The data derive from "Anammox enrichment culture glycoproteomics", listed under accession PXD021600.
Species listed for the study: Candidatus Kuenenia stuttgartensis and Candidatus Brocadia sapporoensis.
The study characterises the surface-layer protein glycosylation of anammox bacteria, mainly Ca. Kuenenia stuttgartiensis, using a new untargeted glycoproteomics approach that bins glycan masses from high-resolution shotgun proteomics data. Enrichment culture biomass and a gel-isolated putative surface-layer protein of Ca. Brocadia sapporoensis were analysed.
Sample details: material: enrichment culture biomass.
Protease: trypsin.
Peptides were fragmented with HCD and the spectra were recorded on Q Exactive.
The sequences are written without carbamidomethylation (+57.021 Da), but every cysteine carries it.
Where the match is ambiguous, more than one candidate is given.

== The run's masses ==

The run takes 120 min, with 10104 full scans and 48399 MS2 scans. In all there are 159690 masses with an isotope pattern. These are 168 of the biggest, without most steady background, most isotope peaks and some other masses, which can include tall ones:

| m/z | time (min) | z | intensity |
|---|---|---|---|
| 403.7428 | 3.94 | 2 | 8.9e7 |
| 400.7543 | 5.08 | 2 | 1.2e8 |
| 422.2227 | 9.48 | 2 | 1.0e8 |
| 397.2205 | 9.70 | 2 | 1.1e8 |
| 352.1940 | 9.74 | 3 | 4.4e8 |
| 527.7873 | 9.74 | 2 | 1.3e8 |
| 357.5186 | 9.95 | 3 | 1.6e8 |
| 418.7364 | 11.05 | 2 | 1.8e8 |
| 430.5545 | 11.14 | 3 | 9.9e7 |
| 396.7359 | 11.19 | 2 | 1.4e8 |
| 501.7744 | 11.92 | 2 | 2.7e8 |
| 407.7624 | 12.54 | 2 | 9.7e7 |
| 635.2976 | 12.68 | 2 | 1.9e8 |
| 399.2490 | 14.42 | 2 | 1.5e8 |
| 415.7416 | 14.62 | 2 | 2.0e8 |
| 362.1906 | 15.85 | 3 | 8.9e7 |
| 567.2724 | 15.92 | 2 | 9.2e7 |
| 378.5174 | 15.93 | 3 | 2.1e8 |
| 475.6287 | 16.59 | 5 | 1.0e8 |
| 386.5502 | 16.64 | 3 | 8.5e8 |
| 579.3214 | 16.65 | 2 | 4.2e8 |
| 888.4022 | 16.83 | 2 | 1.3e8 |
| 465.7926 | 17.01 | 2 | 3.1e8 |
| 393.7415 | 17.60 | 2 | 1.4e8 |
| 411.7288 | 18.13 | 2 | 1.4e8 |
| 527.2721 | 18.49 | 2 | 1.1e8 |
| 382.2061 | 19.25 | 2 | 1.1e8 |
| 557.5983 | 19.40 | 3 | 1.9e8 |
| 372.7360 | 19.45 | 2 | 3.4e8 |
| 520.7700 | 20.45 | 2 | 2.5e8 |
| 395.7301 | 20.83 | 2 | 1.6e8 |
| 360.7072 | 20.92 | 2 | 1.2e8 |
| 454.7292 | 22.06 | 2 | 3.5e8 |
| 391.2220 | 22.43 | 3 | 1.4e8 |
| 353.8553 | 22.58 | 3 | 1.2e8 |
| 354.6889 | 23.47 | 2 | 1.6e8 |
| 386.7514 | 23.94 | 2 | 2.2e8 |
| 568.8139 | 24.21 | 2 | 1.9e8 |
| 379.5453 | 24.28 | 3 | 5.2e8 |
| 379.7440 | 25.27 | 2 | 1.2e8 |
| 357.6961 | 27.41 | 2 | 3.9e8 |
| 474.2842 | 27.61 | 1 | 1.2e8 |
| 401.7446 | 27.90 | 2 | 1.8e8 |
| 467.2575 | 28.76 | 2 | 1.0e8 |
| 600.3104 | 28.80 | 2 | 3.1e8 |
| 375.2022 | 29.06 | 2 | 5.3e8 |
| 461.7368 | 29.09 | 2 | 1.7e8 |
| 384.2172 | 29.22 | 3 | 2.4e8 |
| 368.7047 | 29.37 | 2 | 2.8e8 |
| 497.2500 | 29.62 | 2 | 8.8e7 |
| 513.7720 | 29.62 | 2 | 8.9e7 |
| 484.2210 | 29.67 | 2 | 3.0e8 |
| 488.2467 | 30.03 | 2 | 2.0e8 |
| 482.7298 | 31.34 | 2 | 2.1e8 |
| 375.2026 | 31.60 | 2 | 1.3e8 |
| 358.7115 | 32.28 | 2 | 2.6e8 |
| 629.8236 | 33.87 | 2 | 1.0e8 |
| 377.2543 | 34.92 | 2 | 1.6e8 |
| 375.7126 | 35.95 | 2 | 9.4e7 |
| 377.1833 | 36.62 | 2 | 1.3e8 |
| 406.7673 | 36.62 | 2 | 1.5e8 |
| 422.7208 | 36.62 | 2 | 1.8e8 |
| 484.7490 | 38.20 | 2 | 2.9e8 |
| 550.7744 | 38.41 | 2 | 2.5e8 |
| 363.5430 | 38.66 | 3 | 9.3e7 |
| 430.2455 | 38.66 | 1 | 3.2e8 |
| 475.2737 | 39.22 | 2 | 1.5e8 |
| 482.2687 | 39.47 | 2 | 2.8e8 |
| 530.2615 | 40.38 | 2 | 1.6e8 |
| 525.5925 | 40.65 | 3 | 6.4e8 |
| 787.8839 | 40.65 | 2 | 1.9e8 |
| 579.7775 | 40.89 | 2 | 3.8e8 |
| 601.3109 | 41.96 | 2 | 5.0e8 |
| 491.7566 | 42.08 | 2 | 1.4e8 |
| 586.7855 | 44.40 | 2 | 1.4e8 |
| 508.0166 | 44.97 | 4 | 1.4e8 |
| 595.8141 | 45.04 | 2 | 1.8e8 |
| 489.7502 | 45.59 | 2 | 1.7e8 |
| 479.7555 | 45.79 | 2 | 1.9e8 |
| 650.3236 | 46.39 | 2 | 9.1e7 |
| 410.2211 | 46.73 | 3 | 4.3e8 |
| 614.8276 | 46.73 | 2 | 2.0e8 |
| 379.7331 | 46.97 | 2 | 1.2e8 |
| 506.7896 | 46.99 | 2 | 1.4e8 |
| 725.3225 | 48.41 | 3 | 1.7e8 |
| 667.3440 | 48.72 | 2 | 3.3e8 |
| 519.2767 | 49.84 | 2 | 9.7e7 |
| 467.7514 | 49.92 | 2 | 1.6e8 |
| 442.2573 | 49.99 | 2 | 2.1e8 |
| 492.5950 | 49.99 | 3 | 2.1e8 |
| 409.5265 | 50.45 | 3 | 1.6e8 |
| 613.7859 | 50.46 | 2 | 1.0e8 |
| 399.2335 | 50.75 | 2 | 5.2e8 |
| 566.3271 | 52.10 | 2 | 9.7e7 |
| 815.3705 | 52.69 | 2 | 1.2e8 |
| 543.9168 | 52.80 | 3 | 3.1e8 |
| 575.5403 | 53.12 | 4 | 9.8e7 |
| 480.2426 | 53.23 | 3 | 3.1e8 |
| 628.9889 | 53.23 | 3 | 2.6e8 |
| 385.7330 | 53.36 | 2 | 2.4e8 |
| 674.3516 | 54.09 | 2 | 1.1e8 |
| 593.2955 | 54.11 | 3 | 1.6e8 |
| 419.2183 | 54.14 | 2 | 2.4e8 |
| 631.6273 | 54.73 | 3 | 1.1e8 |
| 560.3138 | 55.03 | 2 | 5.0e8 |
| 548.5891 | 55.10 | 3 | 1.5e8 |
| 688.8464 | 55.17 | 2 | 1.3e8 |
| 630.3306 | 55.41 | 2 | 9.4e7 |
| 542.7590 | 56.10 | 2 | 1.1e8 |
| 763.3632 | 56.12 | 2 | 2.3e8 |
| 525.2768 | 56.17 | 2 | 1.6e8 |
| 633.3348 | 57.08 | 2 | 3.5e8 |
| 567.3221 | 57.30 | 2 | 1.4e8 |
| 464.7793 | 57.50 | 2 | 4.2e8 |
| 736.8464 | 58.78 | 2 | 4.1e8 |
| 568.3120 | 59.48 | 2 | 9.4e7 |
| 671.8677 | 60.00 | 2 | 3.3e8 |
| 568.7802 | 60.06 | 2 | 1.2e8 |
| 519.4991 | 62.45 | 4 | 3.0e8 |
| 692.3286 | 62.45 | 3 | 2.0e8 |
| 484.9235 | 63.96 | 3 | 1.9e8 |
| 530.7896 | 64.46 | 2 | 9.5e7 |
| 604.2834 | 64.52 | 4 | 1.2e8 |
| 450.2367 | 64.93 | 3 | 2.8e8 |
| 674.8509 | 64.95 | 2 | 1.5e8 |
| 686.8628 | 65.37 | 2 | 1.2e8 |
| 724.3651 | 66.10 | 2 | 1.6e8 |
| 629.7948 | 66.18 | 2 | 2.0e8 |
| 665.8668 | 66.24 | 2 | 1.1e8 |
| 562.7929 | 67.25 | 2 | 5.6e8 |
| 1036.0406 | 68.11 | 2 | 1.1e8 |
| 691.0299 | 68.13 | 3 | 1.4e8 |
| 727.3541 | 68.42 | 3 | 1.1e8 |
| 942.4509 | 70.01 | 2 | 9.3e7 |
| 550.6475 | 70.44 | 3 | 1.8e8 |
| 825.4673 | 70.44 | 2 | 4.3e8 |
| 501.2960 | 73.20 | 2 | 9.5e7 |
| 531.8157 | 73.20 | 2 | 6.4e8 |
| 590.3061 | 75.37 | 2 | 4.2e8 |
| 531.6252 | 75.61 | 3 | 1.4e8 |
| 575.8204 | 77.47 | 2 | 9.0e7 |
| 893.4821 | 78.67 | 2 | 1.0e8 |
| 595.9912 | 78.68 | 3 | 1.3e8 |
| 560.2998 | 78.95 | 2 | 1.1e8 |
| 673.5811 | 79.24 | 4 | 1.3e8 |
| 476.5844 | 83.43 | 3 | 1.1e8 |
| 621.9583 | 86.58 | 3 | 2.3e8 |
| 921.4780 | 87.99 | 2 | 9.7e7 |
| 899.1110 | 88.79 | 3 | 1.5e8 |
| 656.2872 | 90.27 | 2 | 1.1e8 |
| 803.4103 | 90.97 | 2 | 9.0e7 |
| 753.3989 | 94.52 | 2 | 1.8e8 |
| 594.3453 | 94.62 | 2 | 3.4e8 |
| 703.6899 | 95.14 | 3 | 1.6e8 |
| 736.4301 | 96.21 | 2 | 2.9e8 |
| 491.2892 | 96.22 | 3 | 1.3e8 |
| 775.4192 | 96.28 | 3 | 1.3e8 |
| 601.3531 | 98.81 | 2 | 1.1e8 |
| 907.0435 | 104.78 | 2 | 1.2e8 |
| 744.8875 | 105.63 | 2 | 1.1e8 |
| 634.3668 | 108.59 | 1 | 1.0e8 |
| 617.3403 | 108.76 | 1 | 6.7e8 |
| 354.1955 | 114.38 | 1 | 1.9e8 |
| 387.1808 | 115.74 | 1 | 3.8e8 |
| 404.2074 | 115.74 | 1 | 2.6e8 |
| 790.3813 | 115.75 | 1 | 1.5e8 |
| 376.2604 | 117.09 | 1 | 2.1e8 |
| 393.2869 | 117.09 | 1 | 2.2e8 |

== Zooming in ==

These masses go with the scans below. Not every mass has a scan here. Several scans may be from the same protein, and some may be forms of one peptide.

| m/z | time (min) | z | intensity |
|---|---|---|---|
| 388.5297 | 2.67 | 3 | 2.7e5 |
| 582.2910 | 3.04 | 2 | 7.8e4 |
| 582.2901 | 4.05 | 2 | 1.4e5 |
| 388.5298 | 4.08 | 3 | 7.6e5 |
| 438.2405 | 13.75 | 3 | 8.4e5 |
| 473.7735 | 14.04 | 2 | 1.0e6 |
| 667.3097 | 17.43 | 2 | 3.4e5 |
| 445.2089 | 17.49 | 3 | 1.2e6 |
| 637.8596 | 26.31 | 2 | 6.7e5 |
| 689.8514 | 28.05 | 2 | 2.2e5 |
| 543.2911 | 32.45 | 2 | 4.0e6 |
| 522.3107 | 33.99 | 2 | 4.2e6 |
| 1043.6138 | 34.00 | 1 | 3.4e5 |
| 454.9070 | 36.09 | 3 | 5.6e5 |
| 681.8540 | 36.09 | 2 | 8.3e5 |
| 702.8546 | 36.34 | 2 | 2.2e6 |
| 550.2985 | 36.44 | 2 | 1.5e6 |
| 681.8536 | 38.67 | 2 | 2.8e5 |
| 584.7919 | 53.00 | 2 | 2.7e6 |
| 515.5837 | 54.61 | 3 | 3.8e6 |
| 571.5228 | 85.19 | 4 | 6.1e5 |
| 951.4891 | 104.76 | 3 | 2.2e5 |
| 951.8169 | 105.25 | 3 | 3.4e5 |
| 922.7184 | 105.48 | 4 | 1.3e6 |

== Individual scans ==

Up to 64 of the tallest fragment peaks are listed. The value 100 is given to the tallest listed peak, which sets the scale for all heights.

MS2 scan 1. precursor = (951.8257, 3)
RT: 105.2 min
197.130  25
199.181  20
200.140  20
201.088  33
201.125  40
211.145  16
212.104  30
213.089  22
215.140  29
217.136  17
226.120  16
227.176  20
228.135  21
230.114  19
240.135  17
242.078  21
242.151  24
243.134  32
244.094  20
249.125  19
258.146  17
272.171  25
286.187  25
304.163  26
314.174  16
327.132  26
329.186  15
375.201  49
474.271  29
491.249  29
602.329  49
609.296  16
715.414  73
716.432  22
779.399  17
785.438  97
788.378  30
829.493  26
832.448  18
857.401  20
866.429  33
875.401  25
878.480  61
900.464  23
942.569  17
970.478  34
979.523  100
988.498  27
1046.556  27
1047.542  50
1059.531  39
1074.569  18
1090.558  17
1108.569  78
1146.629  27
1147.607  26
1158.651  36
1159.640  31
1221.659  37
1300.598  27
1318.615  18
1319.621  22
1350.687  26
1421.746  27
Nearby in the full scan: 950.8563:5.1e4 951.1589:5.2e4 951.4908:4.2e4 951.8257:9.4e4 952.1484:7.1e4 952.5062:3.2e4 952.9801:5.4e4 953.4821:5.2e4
Interpreted peaks: 304.163 [y2 +ER] | 375.201 [y3 +A] | 474.271 [y4 +V] | 602.329 [y5 +Q] | 715.414 [y6 +L] | 878.480 [y7 +Y] | 979.523 [y8 +T] | 1108.569 [y9 +E] | 1221.659 [y10 +L] | 1350.687 [y11 +E] | 1421.746 [y12 +A] | 788.378 [b6] | 988.498 [b8 +SI] | 1059.531 [b9 +A] | 1318.615 [b12 +N(deam)GS] | 1090.558 [y9-18] | 857.401 [b7-18] | 970.478 [b8-18] | 1300.598 [b12-18] | 249.125 [a2] | 200.140 [internal-QV-28] | 201.088 [internal-AE] | 201.125 [internal-LS] | 215.140 [internal-EL-28] | 228.135 [internal-QV] | 240.135 [internal-GSI-18] | 242.151 [internal-LQ] | 243.134 [internal-EL] | 244.094 [internal-AN(deam)G] | 258.146 [internal-GSI] | 314.174 [internal-IAE] | 329.186 [internal-GSIA] | 1319.621 [b12 iso1]
Possible peptides:
1) EFFNHLSIAN(deam)GSIAELETYLQVAER picked at isotope +1 (75%)
2) EFFNHLSIANGSIAELETYLQVAER picked at isotope +2 (15%)
Either deamidation, or the instrument picked a heavier isotope.

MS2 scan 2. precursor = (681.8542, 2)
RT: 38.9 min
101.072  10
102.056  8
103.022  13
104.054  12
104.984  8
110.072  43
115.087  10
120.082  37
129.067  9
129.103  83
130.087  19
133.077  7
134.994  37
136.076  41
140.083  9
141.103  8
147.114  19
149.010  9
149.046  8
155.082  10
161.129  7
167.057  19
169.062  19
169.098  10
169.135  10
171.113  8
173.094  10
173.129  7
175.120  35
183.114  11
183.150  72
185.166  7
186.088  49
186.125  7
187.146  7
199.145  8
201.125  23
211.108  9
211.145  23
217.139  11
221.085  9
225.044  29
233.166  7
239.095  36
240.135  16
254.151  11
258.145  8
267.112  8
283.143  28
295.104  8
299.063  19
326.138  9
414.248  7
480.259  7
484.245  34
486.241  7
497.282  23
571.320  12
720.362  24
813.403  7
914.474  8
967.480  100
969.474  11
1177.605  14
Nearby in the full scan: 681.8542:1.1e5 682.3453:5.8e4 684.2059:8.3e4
Interpreted peaks: 175.120 [y1 +R] | 497.282 [y4 +PPQ] | 813.403 [y7 +GQM] | 967.480 [y9 +PG] | 484.245 [y9^2] | 1177.605 [y11 +PI] | 186.088 [b2 +GQ] | 283.143 [b3 +P] | 480.259 [y4-17] | 169.062 [b2-17] | 101.072 [immonium Q] | 104.054 [immonium M]
Possible peptides:
1) GQPIPGGQMPPQR (99%)

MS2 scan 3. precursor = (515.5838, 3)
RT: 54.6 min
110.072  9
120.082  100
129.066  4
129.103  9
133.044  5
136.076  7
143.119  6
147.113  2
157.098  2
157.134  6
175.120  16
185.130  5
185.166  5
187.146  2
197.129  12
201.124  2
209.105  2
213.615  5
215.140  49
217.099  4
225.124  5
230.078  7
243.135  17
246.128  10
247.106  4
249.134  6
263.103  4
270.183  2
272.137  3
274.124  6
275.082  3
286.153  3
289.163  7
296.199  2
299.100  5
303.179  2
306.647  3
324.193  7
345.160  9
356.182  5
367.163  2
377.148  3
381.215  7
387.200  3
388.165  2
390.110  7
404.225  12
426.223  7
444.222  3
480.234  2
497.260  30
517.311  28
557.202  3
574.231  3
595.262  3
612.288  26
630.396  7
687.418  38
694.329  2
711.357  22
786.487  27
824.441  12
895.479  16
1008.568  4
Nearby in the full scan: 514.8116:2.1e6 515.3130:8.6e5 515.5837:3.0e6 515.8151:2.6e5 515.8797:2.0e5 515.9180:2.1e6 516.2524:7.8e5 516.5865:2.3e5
Interpreted peaks: none
Possible peptides: no reliable match
Part of the spectrum fits: EIVGILTQR [z=2] - 175.120 [y1] | 243.135 [b2] | 303.179 [y2] | 404.225 [y3] | 517.311 [y4] | 630.396 [y5] | 687.418 [y6] | 786.487 [y7]

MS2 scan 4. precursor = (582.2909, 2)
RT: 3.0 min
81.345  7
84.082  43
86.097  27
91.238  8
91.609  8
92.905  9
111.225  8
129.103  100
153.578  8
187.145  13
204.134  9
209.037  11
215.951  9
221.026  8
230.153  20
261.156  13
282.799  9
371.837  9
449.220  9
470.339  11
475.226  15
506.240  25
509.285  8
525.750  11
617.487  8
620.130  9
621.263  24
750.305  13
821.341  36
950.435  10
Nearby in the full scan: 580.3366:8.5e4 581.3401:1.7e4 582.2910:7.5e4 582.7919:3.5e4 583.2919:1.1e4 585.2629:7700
Interpreted peaks: 204.134 [y2 +GK] | 261.156 [y3 +G] | 449.220 [y5 +GM] | 506.240 [y6 +G] | 621.263 [y7 +D] | 750.305 [y8 +E] | 821.341 [y9 +A] | 475.226 [y10^2 +K] | 525.750 [y11^2 +T] | 129.103 [y1-18] | 187.145 [a2] | 84.082 [immonium K-17] | 86.097 [immonium L/I]
Possible peptides:
1) ITKAEDGGMGGK (99%)

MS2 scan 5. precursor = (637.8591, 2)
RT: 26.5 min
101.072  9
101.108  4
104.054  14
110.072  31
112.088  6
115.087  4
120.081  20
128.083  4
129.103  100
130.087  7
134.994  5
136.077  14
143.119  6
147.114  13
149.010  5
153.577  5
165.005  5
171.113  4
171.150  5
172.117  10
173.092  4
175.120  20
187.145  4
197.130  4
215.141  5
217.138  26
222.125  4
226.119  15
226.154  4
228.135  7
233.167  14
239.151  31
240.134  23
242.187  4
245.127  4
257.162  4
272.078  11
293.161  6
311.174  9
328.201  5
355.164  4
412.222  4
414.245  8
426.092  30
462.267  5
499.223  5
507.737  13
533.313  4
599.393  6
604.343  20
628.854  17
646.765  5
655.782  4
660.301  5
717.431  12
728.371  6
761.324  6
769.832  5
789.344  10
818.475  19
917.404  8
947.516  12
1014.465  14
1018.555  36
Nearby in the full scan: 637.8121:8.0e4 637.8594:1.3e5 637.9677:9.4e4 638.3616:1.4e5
Interpreted peaks: 175.120 [y1 +R] | 462.267 [y4 +SIS] | 533.313 [y5 +A] | 604.343 [y6 +A] | 717.431 [y7 +I] | 818.475 [y8 +T] | 947.516 [y9 +E] | 1018.555 [y10 +A] | 257.162 [b2 +QK] | 328.201 [b3 +A] | 245.127 [y2-17] | 239.151 [b2-18] | 240.134 [b2-17] | 311.174 [b3-17] | 101.072 [a1] | 628.854 [prec-18^2] | 101.108 [immonium K] | 112.088 [immonium R-17]
Possible peptides:
1) QKAETIAASISR (99%)

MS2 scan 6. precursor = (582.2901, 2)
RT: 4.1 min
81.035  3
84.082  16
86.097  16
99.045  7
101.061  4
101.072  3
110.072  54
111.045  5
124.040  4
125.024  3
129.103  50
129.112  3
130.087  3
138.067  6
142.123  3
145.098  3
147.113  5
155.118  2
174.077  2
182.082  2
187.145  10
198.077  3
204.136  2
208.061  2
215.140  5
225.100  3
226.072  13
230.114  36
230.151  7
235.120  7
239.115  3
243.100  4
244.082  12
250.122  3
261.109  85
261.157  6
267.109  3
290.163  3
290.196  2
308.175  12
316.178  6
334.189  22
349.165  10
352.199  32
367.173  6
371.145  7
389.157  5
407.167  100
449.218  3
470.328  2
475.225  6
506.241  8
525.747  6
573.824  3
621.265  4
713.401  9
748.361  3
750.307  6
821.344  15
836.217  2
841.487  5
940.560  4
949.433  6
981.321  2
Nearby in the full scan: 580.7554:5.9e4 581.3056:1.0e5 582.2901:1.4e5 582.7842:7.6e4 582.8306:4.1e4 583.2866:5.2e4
Same precursor as scan 4. Recurring here: that scan's y3, y5, y6, y7, y8, y9, y10^2 and y11^2.
Interpreted peaks: 147.113 [y1 +K] | 204.136 [y2 +G] | 261.157 [y3 +G] | 449.218 [y5 +GM] | 506.241 [y6 +G] | 621.265 [y7 +D] | 750.307 [y8 +E] | 821.344 [y9 +A] | 949.433 [y10 +K] | 475.225 [y10^2] | 525.747 [y11^2 +T] | 215.140 [b2 +IT] | 129.103 [y1-18] | 130.087 [y1-17] | 187.145 [a2] | 84.082 [immonium K-17] | 86.097 [immonium L/I]
Possible peptides:
1) ITKAEDGGMGGK (99%)

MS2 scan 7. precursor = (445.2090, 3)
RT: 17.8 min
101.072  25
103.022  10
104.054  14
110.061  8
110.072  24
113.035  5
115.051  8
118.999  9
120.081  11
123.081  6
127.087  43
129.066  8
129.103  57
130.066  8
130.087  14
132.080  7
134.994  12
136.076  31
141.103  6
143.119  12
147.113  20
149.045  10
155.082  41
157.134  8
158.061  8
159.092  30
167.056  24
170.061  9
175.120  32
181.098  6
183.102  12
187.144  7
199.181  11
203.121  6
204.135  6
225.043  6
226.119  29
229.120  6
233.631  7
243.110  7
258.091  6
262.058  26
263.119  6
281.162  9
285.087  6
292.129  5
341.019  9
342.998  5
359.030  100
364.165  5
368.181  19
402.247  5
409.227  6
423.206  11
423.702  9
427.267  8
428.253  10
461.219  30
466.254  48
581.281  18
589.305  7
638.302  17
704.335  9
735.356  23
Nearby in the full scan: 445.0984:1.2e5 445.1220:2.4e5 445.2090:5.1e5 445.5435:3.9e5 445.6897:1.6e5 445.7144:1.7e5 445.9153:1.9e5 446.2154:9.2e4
Interpreted peaks: 175.120 [y1 +R] | 466.254 [y4 +GPH] | 233.631 [y4^2] | 581.281 [y5 +N(deam)] | 638.302 [y6 +G] | 735.356 [y7 +P] | 368.181 [y7^2] | 155.082 [b2 +GP] | 226.119 [b3 +A] | 423.702 [y8-17^2] | 127.087 [a2] | 243.110 [internal-GGQ] | 101.072 [immonium Q] | 104.054 [immonium M] | 110.072 [immonium H]
Possible peptides:
1) GPAMGGQPGN(deam)GPHR (99%)

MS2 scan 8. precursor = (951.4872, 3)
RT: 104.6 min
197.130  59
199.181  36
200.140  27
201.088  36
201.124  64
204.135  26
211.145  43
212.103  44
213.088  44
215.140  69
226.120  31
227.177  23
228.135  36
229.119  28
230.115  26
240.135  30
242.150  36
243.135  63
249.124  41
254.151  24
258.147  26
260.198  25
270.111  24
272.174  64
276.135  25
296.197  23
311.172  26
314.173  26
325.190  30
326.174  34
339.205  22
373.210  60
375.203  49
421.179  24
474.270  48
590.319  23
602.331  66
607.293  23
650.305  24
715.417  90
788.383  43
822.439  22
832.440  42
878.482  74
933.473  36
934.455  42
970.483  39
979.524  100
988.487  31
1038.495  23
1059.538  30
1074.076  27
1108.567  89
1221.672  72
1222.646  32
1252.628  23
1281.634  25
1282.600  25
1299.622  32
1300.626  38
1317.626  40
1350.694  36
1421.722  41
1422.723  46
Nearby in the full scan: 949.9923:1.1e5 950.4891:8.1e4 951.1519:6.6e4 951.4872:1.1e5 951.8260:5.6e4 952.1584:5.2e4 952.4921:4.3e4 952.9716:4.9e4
Interpreted peaks: 375.203 [y3 +AER] | 474.270 [y4 +V] | 602.331 [y5 +Q] | 715.417 [y6 +L] | 878.482 [y7 +Y] | 979.524 [y8 +T] | 1108.567 [y9 +E] | 1221.672 [y10 +L] | 1350.694 [y11 +E] | 1421.722 [y12 +A] | 788.383 [b6] | 988.487 [b8 +SI] | 1059.538 [b9 +A] | 1317.626 [b12 +NGS] | 229.119 [y4-17^2] | 970.483 [b8-18] | 607.293 [b11-17^2] | 1299.622 [b12-18] | 1300.626 [b12-17] | 650.305 [b12-18^2] | 249.124 [a2] | 240.135 [internal-GSI-18] | 258.147 [internal-GSI] | 314.173 [internal-IAE] | 1422.723 [y12 iso1]
Possible peptides:
1) EFFNHLSIANGSIAELETYLQVAER picked at isotope +1 (99%)

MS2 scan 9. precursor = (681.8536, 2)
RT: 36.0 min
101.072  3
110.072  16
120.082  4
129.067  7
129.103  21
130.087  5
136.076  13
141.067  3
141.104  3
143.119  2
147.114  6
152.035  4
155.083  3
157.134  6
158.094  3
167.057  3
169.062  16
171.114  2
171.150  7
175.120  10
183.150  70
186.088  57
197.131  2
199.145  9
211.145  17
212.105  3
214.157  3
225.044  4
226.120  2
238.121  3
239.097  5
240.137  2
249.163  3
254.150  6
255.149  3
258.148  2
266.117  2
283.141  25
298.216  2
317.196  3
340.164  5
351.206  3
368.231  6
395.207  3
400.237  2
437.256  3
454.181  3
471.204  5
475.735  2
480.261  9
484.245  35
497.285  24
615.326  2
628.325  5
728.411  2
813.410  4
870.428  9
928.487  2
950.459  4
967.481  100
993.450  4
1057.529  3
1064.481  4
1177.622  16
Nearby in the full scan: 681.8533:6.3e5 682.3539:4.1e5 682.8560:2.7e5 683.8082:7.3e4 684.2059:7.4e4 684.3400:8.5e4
The same precursor as scan 2, but 3 min earlier. Recurring here: that scan's b2, b3, y1, y4, y7, y9, y9^2 and y11.
Interpreted peaks: 175.120 [y1 +R] | 400.237 [y3 +PQ] | 497.285 [y4 +P] | 628.325 [y5 +M] | 813.410 [y7 +GQ] | 870.428 [y8 +G] | 967.481 [y9 +P] | 484.245 [y9^2] | 1177.622 [y11 +PI] | 186.088 [b2 +GQ] | 283.141 [b3 +P] | 480.261 [y4-17] | 950.459 [y9-17] | 475.735 [y9-17^2] | 169.062 [b2-17] | 266.117 [b3-17] | 158.094 [a2] | 255.149 [a3] | 155.083 [internal-PG] | 183.150 [internal-PI-28] | 211.145 [internal-PI] | 212.105 [internal-PGG] | 226.120 [internal-QP] | 340.164 [internal-PGGQ] | 471.204 [internal-PGGQM] | 101.072 [immonium Q]
Possible peptides:
1) GQPIPGGQMPPQR (99%)

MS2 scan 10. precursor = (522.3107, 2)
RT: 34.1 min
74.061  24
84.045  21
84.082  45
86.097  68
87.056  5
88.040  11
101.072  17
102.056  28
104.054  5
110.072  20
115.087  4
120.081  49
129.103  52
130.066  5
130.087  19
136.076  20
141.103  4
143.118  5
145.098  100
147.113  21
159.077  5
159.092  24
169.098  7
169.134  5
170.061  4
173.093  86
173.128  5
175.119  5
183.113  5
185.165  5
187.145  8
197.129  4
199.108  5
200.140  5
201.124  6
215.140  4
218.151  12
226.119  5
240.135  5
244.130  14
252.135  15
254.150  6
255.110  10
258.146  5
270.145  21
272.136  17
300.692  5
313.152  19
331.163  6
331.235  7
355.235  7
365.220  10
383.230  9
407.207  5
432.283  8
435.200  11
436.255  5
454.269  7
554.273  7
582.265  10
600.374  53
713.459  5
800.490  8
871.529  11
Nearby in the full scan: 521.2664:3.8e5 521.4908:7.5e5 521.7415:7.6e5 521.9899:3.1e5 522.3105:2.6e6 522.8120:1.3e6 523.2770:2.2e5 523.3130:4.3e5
Interpreted peaks: 147.113 [y1 +K] | 218.151 [y2 +A] | 331.235 [y3 +I] | 432.283 [y4 +T] | 600.374 [y6 +PA] | 300.692 [y6^2] | 713.459 [y7 +I] | 800.490 [y8 +S] | 871.529 [y9 +A] | 173.093 [b2 +TA] | 244.130 [b3 +A] | 331.163 [b4 +S] | 129.103 [y1-18] | 130.087 [y1-17] | 200.140 [y2-18] | 201.124 [y2-17] | 226.119 [b3-18] | 313.152 [b4-18] | 74.061 [a1] | 145.098 [a2] | 141.103 [internal-PA-28] | 159.077 [internal-AS] | 169.098 [internal-PA] | 187.145 [internal-TI-28] | 197.129 [internal-TI-18] | 215.140 [internal-TI] | 252.135 [internal-PAT-18] | 270.145 [internal-PAT] | 383.230 [internal-IPAT] | 454.269 [internal-PATIA] | 84.082 [immonium K-17] | 86.097 [immonium L/I]
Possible peptides:
1) TAASIPATIAK (99%)

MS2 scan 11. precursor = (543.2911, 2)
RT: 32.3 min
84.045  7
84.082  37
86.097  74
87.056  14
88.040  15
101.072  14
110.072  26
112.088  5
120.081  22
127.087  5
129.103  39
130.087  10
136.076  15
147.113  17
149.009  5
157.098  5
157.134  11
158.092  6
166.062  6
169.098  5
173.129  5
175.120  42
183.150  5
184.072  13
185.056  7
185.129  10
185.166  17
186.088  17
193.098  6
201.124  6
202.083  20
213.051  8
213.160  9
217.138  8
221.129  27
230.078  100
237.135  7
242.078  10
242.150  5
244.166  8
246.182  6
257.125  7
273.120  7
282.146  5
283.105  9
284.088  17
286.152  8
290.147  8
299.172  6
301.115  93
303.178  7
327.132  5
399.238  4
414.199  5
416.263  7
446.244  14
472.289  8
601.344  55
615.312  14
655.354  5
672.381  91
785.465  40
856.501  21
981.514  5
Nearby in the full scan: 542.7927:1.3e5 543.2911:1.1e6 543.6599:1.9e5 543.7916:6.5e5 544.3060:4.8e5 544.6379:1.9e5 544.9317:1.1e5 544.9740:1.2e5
Interpreted peaks: 175.120 [y1 +R] | 303.178 [y2 +Q] | 416.263 [y3 +L] | 601.344 [y5 +GQ] | 672.381 [y6 +A] | 785.465 [y7 +L] | 856.501 [y8 +A] | 230.078 [b2 +ND] | 301.115 [b3 +A] | 414.199 [b4 +L] | 158.092 [y1-17] | 286.152 [y2-17] | 399.238 [y3-17] | 655.354 [y6-17] | 213.051 [b2-17] | 283.105 [b3-18] | 284.088 [b3-17] | 87.056 [a1] | 202.083 [a2] | 273.120 [a3] | 157.134 [internal-AL-28] | 185.129 [internal-AL] | 186.088 [internal-GQ] | 242.150 [internal-QL] | 257.125 [internal-AGQ] | 299.172 [internal-GQL] | 84.045 [immonium Q-17] | 86.097 [immonium L/I] | 88.040 [immonium D] | 101.072 [immonium Q] | 112.088 [immonium R-17]
Possible peptides:
1) NDALAGQLQR (99%)

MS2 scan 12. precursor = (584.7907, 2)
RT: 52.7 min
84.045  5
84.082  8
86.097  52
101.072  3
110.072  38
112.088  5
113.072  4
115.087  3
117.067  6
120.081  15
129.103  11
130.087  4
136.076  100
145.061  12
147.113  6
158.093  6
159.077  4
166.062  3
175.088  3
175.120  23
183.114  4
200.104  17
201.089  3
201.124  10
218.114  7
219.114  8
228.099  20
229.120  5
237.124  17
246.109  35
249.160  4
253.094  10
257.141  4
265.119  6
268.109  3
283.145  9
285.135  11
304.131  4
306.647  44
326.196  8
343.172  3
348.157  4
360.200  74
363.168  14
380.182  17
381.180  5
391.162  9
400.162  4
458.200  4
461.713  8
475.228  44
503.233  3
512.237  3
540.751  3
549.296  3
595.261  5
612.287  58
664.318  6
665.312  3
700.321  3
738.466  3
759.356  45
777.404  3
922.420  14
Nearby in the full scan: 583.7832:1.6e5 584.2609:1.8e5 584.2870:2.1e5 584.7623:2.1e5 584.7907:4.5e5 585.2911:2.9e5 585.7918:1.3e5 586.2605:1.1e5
Interpreted peaks: 147.113 [y1 +K] | 549.296 [y5] | 664.318 [y6 +D] | 777.404 [y7 +I] | 229.120 [b2 +LD] | 129.103 [y1-18] | 130.087 [y1-17] | 201.124 [a2] | 84.082 [immonium K-17] | 86.097 [immonium L/I] | 136.076 [immonium Y]
Possible peptides:
1) LDYIDSDSIK (99%)

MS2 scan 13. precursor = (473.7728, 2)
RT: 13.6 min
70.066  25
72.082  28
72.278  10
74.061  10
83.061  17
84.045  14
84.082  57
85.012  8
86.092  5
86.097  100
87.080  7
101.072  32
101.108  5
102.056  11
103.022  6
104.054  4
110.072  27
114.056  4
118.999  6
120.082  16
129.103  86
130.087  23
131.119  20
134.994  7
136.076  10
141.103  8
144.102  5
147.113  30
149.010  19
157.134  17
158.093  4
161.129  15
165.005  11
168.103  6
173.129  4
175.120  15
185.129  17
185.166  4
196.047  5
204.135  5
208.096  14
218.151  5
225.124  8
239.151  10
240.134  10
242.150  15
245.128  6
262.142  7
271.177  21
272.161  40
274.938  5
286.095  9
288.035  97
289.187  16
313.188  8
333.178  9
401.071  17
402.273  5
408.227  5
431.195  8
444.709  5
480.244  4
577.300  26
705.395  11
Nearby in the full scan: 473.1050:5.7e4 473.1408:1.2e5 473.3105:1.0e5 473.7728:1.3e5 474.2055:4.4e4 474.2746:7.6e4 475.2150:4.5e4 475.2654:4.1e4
Interpreted peaks: 147.113 [y1 +K] | 262.142 [y2 +D] | 333.178 [y3 +A] | 480.244 [y4 +F] | 577.300 [y5 +P] | 705.395 [y6 +K] | 242.150 [b2 +LQ] | 129.103 [y1-18] | 130.087 [y1-17] | 408.227 [y7-18^2] | 225.124 [b2-17] | 431.195 [internal-PFAD] | 70.066 [immonium P] | 84.045 [immonium Q-17] | 84.082 [immonium K-17] | 86.097 [immonium L/I] | 101.072 [immonium Q] | 101.108 [immonium K] | 120.082 [immonium F]
Possible peptides:
1) LQKPFADK (99%)

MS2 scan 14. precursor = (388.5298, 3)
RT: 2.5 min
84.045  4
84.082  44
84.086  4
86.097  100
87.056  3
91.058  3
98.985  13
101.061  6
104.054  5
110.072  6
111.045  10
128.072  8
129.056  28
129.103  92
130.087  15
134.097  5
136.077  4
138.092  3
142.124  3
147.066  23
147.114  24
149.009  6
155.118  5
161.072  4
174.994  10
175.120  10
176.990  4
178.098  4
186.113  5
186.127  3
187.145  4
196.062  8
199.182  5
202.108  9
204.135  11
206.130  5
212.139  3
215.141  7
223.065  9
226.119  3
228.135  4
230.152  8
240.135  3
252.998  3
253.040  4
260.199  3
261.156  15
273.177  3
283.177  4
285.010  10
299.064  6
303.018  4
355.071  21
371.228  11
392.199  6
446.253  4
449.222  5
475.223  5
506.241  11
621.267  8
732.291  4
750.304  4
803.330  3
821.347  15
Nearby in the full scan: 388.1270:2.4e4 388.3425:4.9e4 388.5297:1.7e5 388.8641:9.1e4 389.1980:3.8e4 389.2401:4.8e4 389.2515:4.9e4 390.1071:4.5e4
Same neutral mass as scan 4, in a different charge state. Shared peaks include that scan's y2, y3, y5, y6, y7, y8, y9 and y10^2.
Interpreted peaks: 147.114 [y1 +K] | 204.135 [y2 +G] | 261.156 [y3 +G] | 392.199 [y4 +M] | 449.222 [y5 +G] | 506.241 [y6 +G] | 621.267 [y7 +D] | 750.304 [y8 +E] | 821.347 [y9 +A] | 475.223 [y10^2 +K] | 215.141 [b2 +IT] | 129.103 [y1-18] | 130.087 [y1-17] | 732.291 [y8-18] | 803.330 [y9-18] | 187.145 [a2] | 84.045 [immonium E-18] | 84.082 [immonium K-17] | 86.097 [immonium L/I] | 104.054 [immonium M]
Possible peptides:
1) ITKAEDGGMGGK (99%)

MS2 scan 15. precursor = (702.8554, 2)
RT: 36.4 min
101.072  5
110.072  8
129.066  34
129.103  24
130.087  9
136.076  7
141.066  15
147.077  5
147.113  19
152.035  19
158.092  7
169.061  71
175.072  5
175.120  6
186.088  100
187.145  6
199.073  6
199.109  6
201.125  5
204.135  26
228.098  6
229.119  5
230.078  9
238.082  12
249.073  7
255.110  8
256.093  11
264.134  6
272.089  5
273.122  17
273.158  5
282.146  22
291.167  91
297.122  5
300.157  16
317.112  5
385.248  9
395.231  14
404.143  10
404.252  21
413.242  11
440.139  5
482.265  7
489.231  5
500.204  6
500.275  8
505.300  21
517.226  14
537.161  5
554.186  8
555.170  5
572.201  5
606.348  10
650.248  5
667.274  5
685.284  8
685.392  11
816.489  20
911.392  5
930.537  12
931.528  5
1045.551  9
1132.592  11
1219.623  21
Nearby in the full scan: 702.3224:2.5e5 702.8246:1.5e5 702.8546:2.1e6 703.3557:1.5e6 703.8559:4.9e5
Interpreted peaks: 147.113 [y1 +K] | 204.135 [y2 +G] | 291.167 [y3 +S] | 404.252 [y4 +I] | 505.300 [y5 +T] | 606.348 [y6 +T] | 816.489 [y8 +LP] | 930.537 [y9 +N] | 1045.551 [y10 +D] | 1132.592 [y11 +S] | 1219.623 [y12 +S] | 186.088 [b2 +GQ] | 273.122 [b3 +S] | 129.103 [y1-18] | 130.087 [y1-17] | 273.158 [y3-18] | 685.392 [y7-18] | 169.061 [b2-17] | 255.110 [b3-18] | 256.093 [b3-17] | 572.201 [b6-17] | 685.284 [b7-17] | 158.092 [a2] | 147.077 [internal-SS-28] | 175.072 [internal-SS] | 199.109 [internal-PT] | 201.125 [internal-IS] | 230.078 [internal-DN] | 282.146 [internal-PTT-18] | 300.157 [internal-PTT] | 317.112 [internal-SDN] | 404.143 [internal-SSDN] | 413.242 [internal-LPTT] | 500.275 [internal-PTTIS] | 101.072 [immonium Q]
Possible peptides:
1) GQSSDNLPTTISGK (99%)

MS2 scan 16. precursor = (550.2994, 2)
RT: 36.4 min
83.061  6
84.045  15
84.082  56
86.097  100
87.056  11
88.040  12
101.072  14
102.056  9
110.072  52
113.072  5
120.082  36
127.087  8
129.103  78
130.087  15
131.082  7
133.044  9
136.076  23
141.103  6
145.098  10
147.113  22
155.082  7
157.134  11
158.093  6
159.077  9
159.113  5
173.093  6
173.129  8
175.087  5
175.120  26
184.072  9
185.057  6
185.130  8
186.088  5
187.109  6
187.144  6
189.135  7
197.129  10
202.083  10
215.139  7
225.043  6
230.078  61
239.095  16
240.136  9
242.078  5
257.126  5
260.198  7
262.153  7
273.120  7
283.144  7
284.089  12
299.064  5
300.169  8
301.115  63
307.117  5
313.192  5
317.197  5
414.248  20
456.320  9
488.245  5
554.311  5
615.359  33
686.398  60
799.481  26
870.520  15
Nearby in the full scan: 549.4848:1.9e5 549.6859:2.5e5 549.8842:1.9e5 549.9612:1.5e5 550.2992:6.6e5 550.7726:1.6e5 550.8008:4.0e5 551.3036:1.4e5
Against scan 11, this peptide measures about 14.02 Da heavier. The peaks in common include that scan's b2 and b3. Moved by the same mass: that scan's y1 to 189.135, y2 to 317.197, y5 to 615.359, y6 to 686.398, y7 to 799.481.
Interpreted peaks: 189.135 [y1 +R(me)] | 317.197 [y2 +Q] | 615.359 [y5 +GQL] | 686.398 [y6 +A] | 799.481 [y7 +L] | 870.520 [y8 +A] | 230.078 [b2 +ND] | 301.115 [b3 +A] | 300.169 [y2-17] | 284.089 [b3-17] | 87.056 [a1] | 202.083 [a2] | 273.120 [a3] | 257.126 [internal-AGQ] | 84.045 [immonium Q-17] | 86.097 [immonium L/I] | 88.040 [immonium D] | 101.072 [immonium Q]
Possible peptides:
1) NDALAGQLQR(me) (70%)

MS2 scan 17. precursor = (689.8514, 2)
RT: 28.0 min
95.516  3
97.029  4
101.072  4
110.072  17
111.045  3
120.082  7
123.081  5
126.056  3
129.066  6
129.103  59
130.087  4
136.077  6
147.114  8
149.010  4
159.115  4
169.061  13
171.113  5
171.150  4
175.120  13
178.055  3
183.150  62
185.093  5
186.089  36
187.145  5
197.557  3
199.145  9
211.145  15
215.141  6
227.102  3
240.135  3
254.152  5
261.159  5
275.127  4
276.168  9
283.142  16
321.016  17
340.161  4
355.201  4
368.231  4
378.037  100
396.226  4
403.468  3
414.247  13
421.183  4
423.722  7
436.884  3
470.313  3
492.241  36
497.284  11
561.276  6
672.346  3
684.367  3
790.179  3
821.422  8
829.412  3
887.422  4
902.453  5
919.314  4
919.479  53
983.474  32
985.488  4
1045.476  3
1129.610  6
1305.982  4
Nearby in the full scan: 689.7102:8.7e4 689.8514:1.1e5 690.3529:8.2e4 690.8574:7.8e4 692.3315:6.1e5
Relative to scan 2, this peptide measures about 15.99 Da heavier. The peaks in common include that scan's b2, b3, y1 and y4. Shifted by that mass, divided by the ion's charge: that scan's y7 to 829.412, y9 to 983.474, y9^2 to 492.241.
Interpreted peaks: 175.120 [y1 +R] | 497.284 [y4 +PPQ] | 829.412 [y7 +GQM(ox)] | 983.474 [y9 +PG] | 492.241 [y9^2] | 186.089 [b2 +GQ] | 283.142 [b3 +P] | 396.226 [b4 +I] | 919.479 [y9-64] | 1129.610 [y11-64] | 169.061 [b2-17] | 368.231 [a4] | 340.161 [internal-PGGQ] | 101.072 [immonium Q]
Possible peptides:
1) GQPIPGGQM(ox)PPQR (98%)

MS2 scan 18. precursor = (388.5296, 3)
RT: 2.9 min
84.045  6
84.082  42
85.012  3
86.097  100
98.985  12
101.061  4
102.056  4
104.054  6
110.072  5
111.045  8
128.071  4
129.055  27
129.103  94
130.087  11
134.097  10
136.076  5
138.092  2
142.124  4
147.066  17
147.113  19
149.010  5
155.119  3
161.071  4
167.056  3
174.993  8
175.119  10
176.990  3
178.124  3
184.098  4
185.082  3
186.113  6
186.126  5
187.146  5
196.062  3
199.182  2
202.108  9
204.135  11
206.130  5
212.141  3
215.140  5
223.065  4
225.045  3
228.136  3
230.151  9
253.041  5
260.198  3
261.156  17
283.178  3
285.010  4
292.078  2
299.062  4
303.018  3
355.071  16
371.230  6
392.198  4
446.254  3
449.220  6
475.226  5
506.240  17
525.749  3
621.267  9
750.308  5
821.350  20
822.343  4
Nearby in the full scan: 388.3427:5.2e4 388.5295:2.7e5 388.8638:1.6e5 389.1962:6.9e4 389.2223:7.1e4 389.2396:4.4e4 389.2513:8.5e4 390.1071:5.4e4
Same neutral mass as scan 4, at another charge and at about the same time. The peaks in common include that scan's y3, y5, y6, y7, y8, y9, y10^2 and y11^2.
Interpreted peaks: 147.113 [y1 +K] | 204.135 [y2 +G] | 261.156 [y3 +G] | 392.198 [y4 +M] | 449.220 [y5 +G] | 506.240 [y6 +G] | 621.267 [y7 +D] | 750.308 [y8 +E] | 821.350 [y9 +A] | 475.226 [y10^2 +K] | 525.749 [y11^2 +T] | 215.140 [b2 +IT] | 129.103 [y1-18] | 130.087 [y1-17] | 186.126 [y2-18] | 187.146 [a2] | 84.045 [immonium E-18] | 84.082 [immonium K-17] | 86.097 [immonium L/I] | 102.056 [immonium E] | 104.054 [immonium M]
Possible peptides:
1) ITKAEDGGMGGK (99%)

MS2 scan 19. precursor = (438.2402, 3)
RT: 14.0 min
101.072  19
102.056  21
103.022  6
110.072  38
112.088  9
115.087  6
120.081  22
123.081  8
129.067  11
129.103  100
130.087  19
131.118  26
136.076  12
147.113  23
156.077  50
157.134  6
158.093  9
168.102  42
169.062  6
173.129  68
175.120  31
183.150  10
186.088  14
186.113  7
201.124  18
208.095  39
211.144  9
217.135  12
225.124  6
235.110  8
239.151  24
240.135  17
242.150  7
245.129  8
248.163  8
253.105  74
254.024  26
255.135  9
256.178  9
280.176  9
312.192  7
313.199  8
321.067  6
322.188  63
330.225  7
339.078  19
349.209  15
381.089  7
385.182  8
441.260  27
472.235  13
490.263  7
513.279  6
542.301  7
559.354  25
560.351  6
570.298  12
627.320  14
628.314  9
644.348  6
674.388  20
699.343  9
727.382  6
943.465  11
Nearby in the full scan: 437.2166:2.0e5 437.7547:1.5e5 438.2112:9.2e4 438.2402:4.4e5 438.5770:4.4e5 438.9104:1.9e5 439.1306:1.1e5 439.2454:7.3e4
Relative to scan 13, the neutral mass is about 366.17 Da heavier. Shared peaks include scan 13's b2. Shifted by that mass: that scan's y1 to 513.279 (y4 here), y3 to 699.343 (y6 here), y5 to 943.465 (y8 here).
Interpreted peaks: 156.077 [y1 +H] | 385.182 [y3 +TQ] | 513.279 [y4 +K] | 699.343 [y6 +AD] | 943.465 [y8 +PF] | 472.235 [y8^2] | 242.150 [b2 +LQ] | 225.124 [b2-17] | 101.072 [immonium Q] | 110.072 [immonium H] | 120.081 [immonium F]
Possible peptides:
1) LQKPFADKTQH (99%)
Another precursor seems to contribute: RVGQEGQPLTTK [z=3] - 147.113 [y1] | 248.163 [y2] | 256.178 [b2] | 313.199 [b3] | 349.209 [y3] | 441.260 [b4] | 570.298 [b5] | 627.320 [b6]

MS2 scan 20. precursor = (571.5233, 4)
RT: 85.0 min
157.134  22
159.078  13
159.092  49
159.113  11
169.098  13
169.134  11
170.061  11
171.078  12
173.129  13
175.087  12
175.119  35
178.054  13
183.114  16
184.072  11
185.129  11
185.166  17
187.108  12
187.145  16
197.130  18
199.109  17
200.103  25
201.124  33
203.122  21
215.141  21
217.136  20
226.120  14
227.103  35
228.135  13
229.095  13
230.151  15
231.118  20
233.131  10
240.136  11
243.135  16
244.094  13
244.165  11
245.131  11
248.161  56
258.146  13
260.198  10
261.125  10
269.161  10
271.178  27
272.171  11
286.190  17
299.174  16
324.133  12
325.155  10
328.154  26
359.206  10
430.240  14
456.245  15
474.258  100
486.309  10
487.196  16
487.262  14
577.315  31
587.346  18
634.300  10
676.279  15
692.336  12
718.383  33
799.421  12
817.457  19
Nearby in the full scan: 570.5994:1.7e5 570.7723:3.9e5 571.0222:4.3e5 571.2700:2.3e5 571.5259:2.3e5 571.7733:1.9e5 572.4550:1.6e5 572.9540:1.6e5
Interpreted peaks: none
Possible peptides: unidentified

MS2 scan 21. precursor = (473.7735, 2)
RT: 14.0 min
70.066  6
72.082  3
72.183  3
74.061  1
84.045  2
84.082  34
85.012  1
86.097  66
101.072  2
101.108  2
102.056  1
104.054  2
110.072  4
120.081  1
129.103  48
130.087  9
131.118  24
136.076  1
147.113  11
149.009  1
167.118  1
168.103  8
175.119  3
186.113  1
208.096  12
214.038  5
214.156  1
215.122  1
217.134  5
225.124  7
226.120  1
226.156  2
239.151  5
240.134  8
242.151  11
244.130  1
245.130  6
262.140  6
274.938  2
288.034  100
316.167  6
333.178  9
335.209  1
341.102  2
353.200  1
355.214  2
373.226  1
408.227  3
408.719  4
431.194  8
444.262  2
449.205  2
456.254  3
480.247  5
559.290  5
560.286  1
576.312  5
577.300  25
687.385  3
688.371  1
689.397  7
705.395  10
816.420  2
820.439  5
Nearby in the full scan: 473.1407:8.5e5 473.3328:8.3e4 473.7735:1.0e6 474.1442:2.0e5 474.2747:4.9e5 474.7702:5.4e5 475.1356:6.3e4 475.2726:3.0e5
The same precursor as scan 13 and at about the same time. Shared peaks include that scan's b2, y1, y2, y3, y4, y5 and y6.
Interpreted peaks: 147.113 [y1 +K] | 262.140 [y2 +D] | 333.178 [y3 +A] | 480.247 [y4 +F] | 577.300 [y5 +P] | 705.395 [y6 +K] | 353.200 [y6^2] | 242.151 [b2 +LQ] | 129.103 [y1-18] | 130.087 [y1-17] | 244.130 [y2-18] | 559.290 [y5-18] | 687.385 [y6-18] | 688.371 [y6-17] | 816.420 [y7-17] | 408.227 [y7-18^2] | 408.719 [y7-17^2] | 225.124 [b2-17] | 214.156 [a2] | 316.167 [internal-PFA] | 373.226 [internal-KPF] | 431.194 [internal-PFAD] | 444.262 [internal-KPFA] | 70.066 [immonium P] | 84.045 [immonium Q-17] | 84.082 [immonium K-17] | 86.097 [immonium L/I] | 101.072 [immonium Q] | 101.108 [immonium K] | 120.081 [immonium F]
Possible peptides:
1) LQKPFADK (99%)

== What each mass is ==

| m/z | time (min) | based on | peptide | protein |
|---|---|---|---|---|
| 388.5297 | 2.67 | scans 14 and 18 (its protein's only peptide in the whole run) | ITKAEDGGMGGK | Nitrate oxidoreductase subunit alpha (A0A1V6LZ57) (rests on one peptide) |
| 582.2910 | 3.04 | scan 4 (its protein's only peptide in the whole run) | ITKAEDGGMGGK | Nitrate oxidoreductase subunit alpha (A0A1V6LZ57) (rests on one peptide) |
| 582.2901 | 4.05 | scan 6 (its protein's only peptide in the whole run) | ITKAEDGGMGGK | Nitrate oxidoreductase subunit alpha (A0A1V6LZ57) (rests on one peptide) |
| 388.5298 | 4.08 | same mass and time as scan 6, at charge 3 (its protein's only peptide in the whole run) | ITKAEDGGMGGK | Nitrate oxidoreductase subunit alpha (A0A1V6LZ57) (rests on one peptide) |
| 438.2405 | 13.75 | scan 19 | LQKPFADKTQH | Asl1-like glycosyl hydrolase catalytic domain-containing protein (Q1PUP1) |
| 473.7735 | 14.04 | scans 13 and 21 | LQKPFADK | Asl1-like glycosyl hydrolase catalytic domain-containing protein (Q1PUP1) |
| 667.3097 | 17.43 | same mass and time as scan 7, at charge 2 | GPAMGGQPGN(deam)GPHR | Asl1-like glycosyl hydrolase catalytic domain-containing protein (Q1PUP1) |
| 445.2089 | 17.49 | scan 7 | GPAMGGQPGN(deam)GPHR | Asl1-like glycosyl hydrolase catalytic domain-containing protein (Q1PUP1) |
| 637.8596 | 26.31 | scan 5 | QKAETIAASISR | Asl1-like glycosyl hydrolase catalytic domain-containing protein (Q1PUP1) |
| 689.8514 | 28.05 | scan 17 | GQPIPGGQM(ox)PPQR | Asl1-like glycosyl hydrolase catalytic domain-containing protein (Q1PUP1) |
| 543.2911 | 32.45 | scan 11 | NDALAGQLQR | Asl1-like glycosyl hydrolase catalytic domain-containing protein (Q1PUP1) |
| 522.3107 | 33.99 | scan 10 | TAASIPATIAK | Asl1-like glycosyl hydrolase catalytic domain-containing protein (Q1PUP1) |
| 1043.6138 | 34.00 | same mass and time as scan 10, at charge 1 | TAASIPATIAK | Asl1-like glycosyl hydrolase catalytic domain-containing protein (Q1PUP1) |
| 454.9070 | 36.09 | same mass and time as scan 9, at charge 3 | GQPIPGGQMPPQR | Asl1-like glycosyl hydrolase catalytic domain-containing protein (Q1PUP1) |
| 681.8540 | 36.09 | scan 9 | GQPIPGGQMPPQR | Asl1-like glycosyl hydrolase catalytic domain-containing protein (Q1PUP1) |
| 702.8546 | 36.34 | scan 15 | GQSSDNLPTTISGK | Asl1-like glycosyl hydrolase catalytic domain-containing protein (Q1PUP1) |
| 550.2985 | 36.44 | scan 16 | NDALAGQLQR(me) (uncertain) | Asl1-like glycosyl hydrolase catalytic domain-containing protein (Q1PUP1), if the peptide is right |
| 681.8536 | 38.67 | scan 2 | GQPIPGGQMPPQR | Asl1-like glycosyl hydrolase catalytic domain-containing protein (Q1PUP1) |
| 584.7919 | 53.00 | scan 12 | LDYIDSDSIK | Asl1-like glycosyl hydrolase catalytic domain-containing protein (Q1PUP1) |
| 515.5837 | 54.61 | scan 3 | not assigned | - |
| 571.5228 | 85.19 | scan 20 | not assigned | - |
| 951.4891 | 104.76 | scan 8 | EFFNHLSIANGSIAELETYLQVAER picked at isotope +1 | Asl1-like glycosyl hydrolase catalytic domain-containing protein (Q1PUP1) |
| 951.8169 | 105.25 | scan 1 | EFFNHLSIAN(deam)GSIAELETYLQVAER picked at isotope +1 (uncertain) | Asl1-like glycosyl hydrolase catalytic domain-containing protein (Q1PUP1) |
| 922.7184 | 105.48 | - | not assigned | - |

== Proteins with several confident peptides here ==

- Scans 1, 2, 5, 7, 8, 9, 10, 11, 12, 13, 15, 17, 19 and 21: 10 peptides of Asl1-like glycosyl hydrolase catalytic domain-containing protein (KsCSTR_38890, Q1PUP1, Kuenenia stuttgartiensis). These scans cover residues 598-638, 668-688, 697-731 and 735-757 of its 757 residues. Scan 16 may belong here too.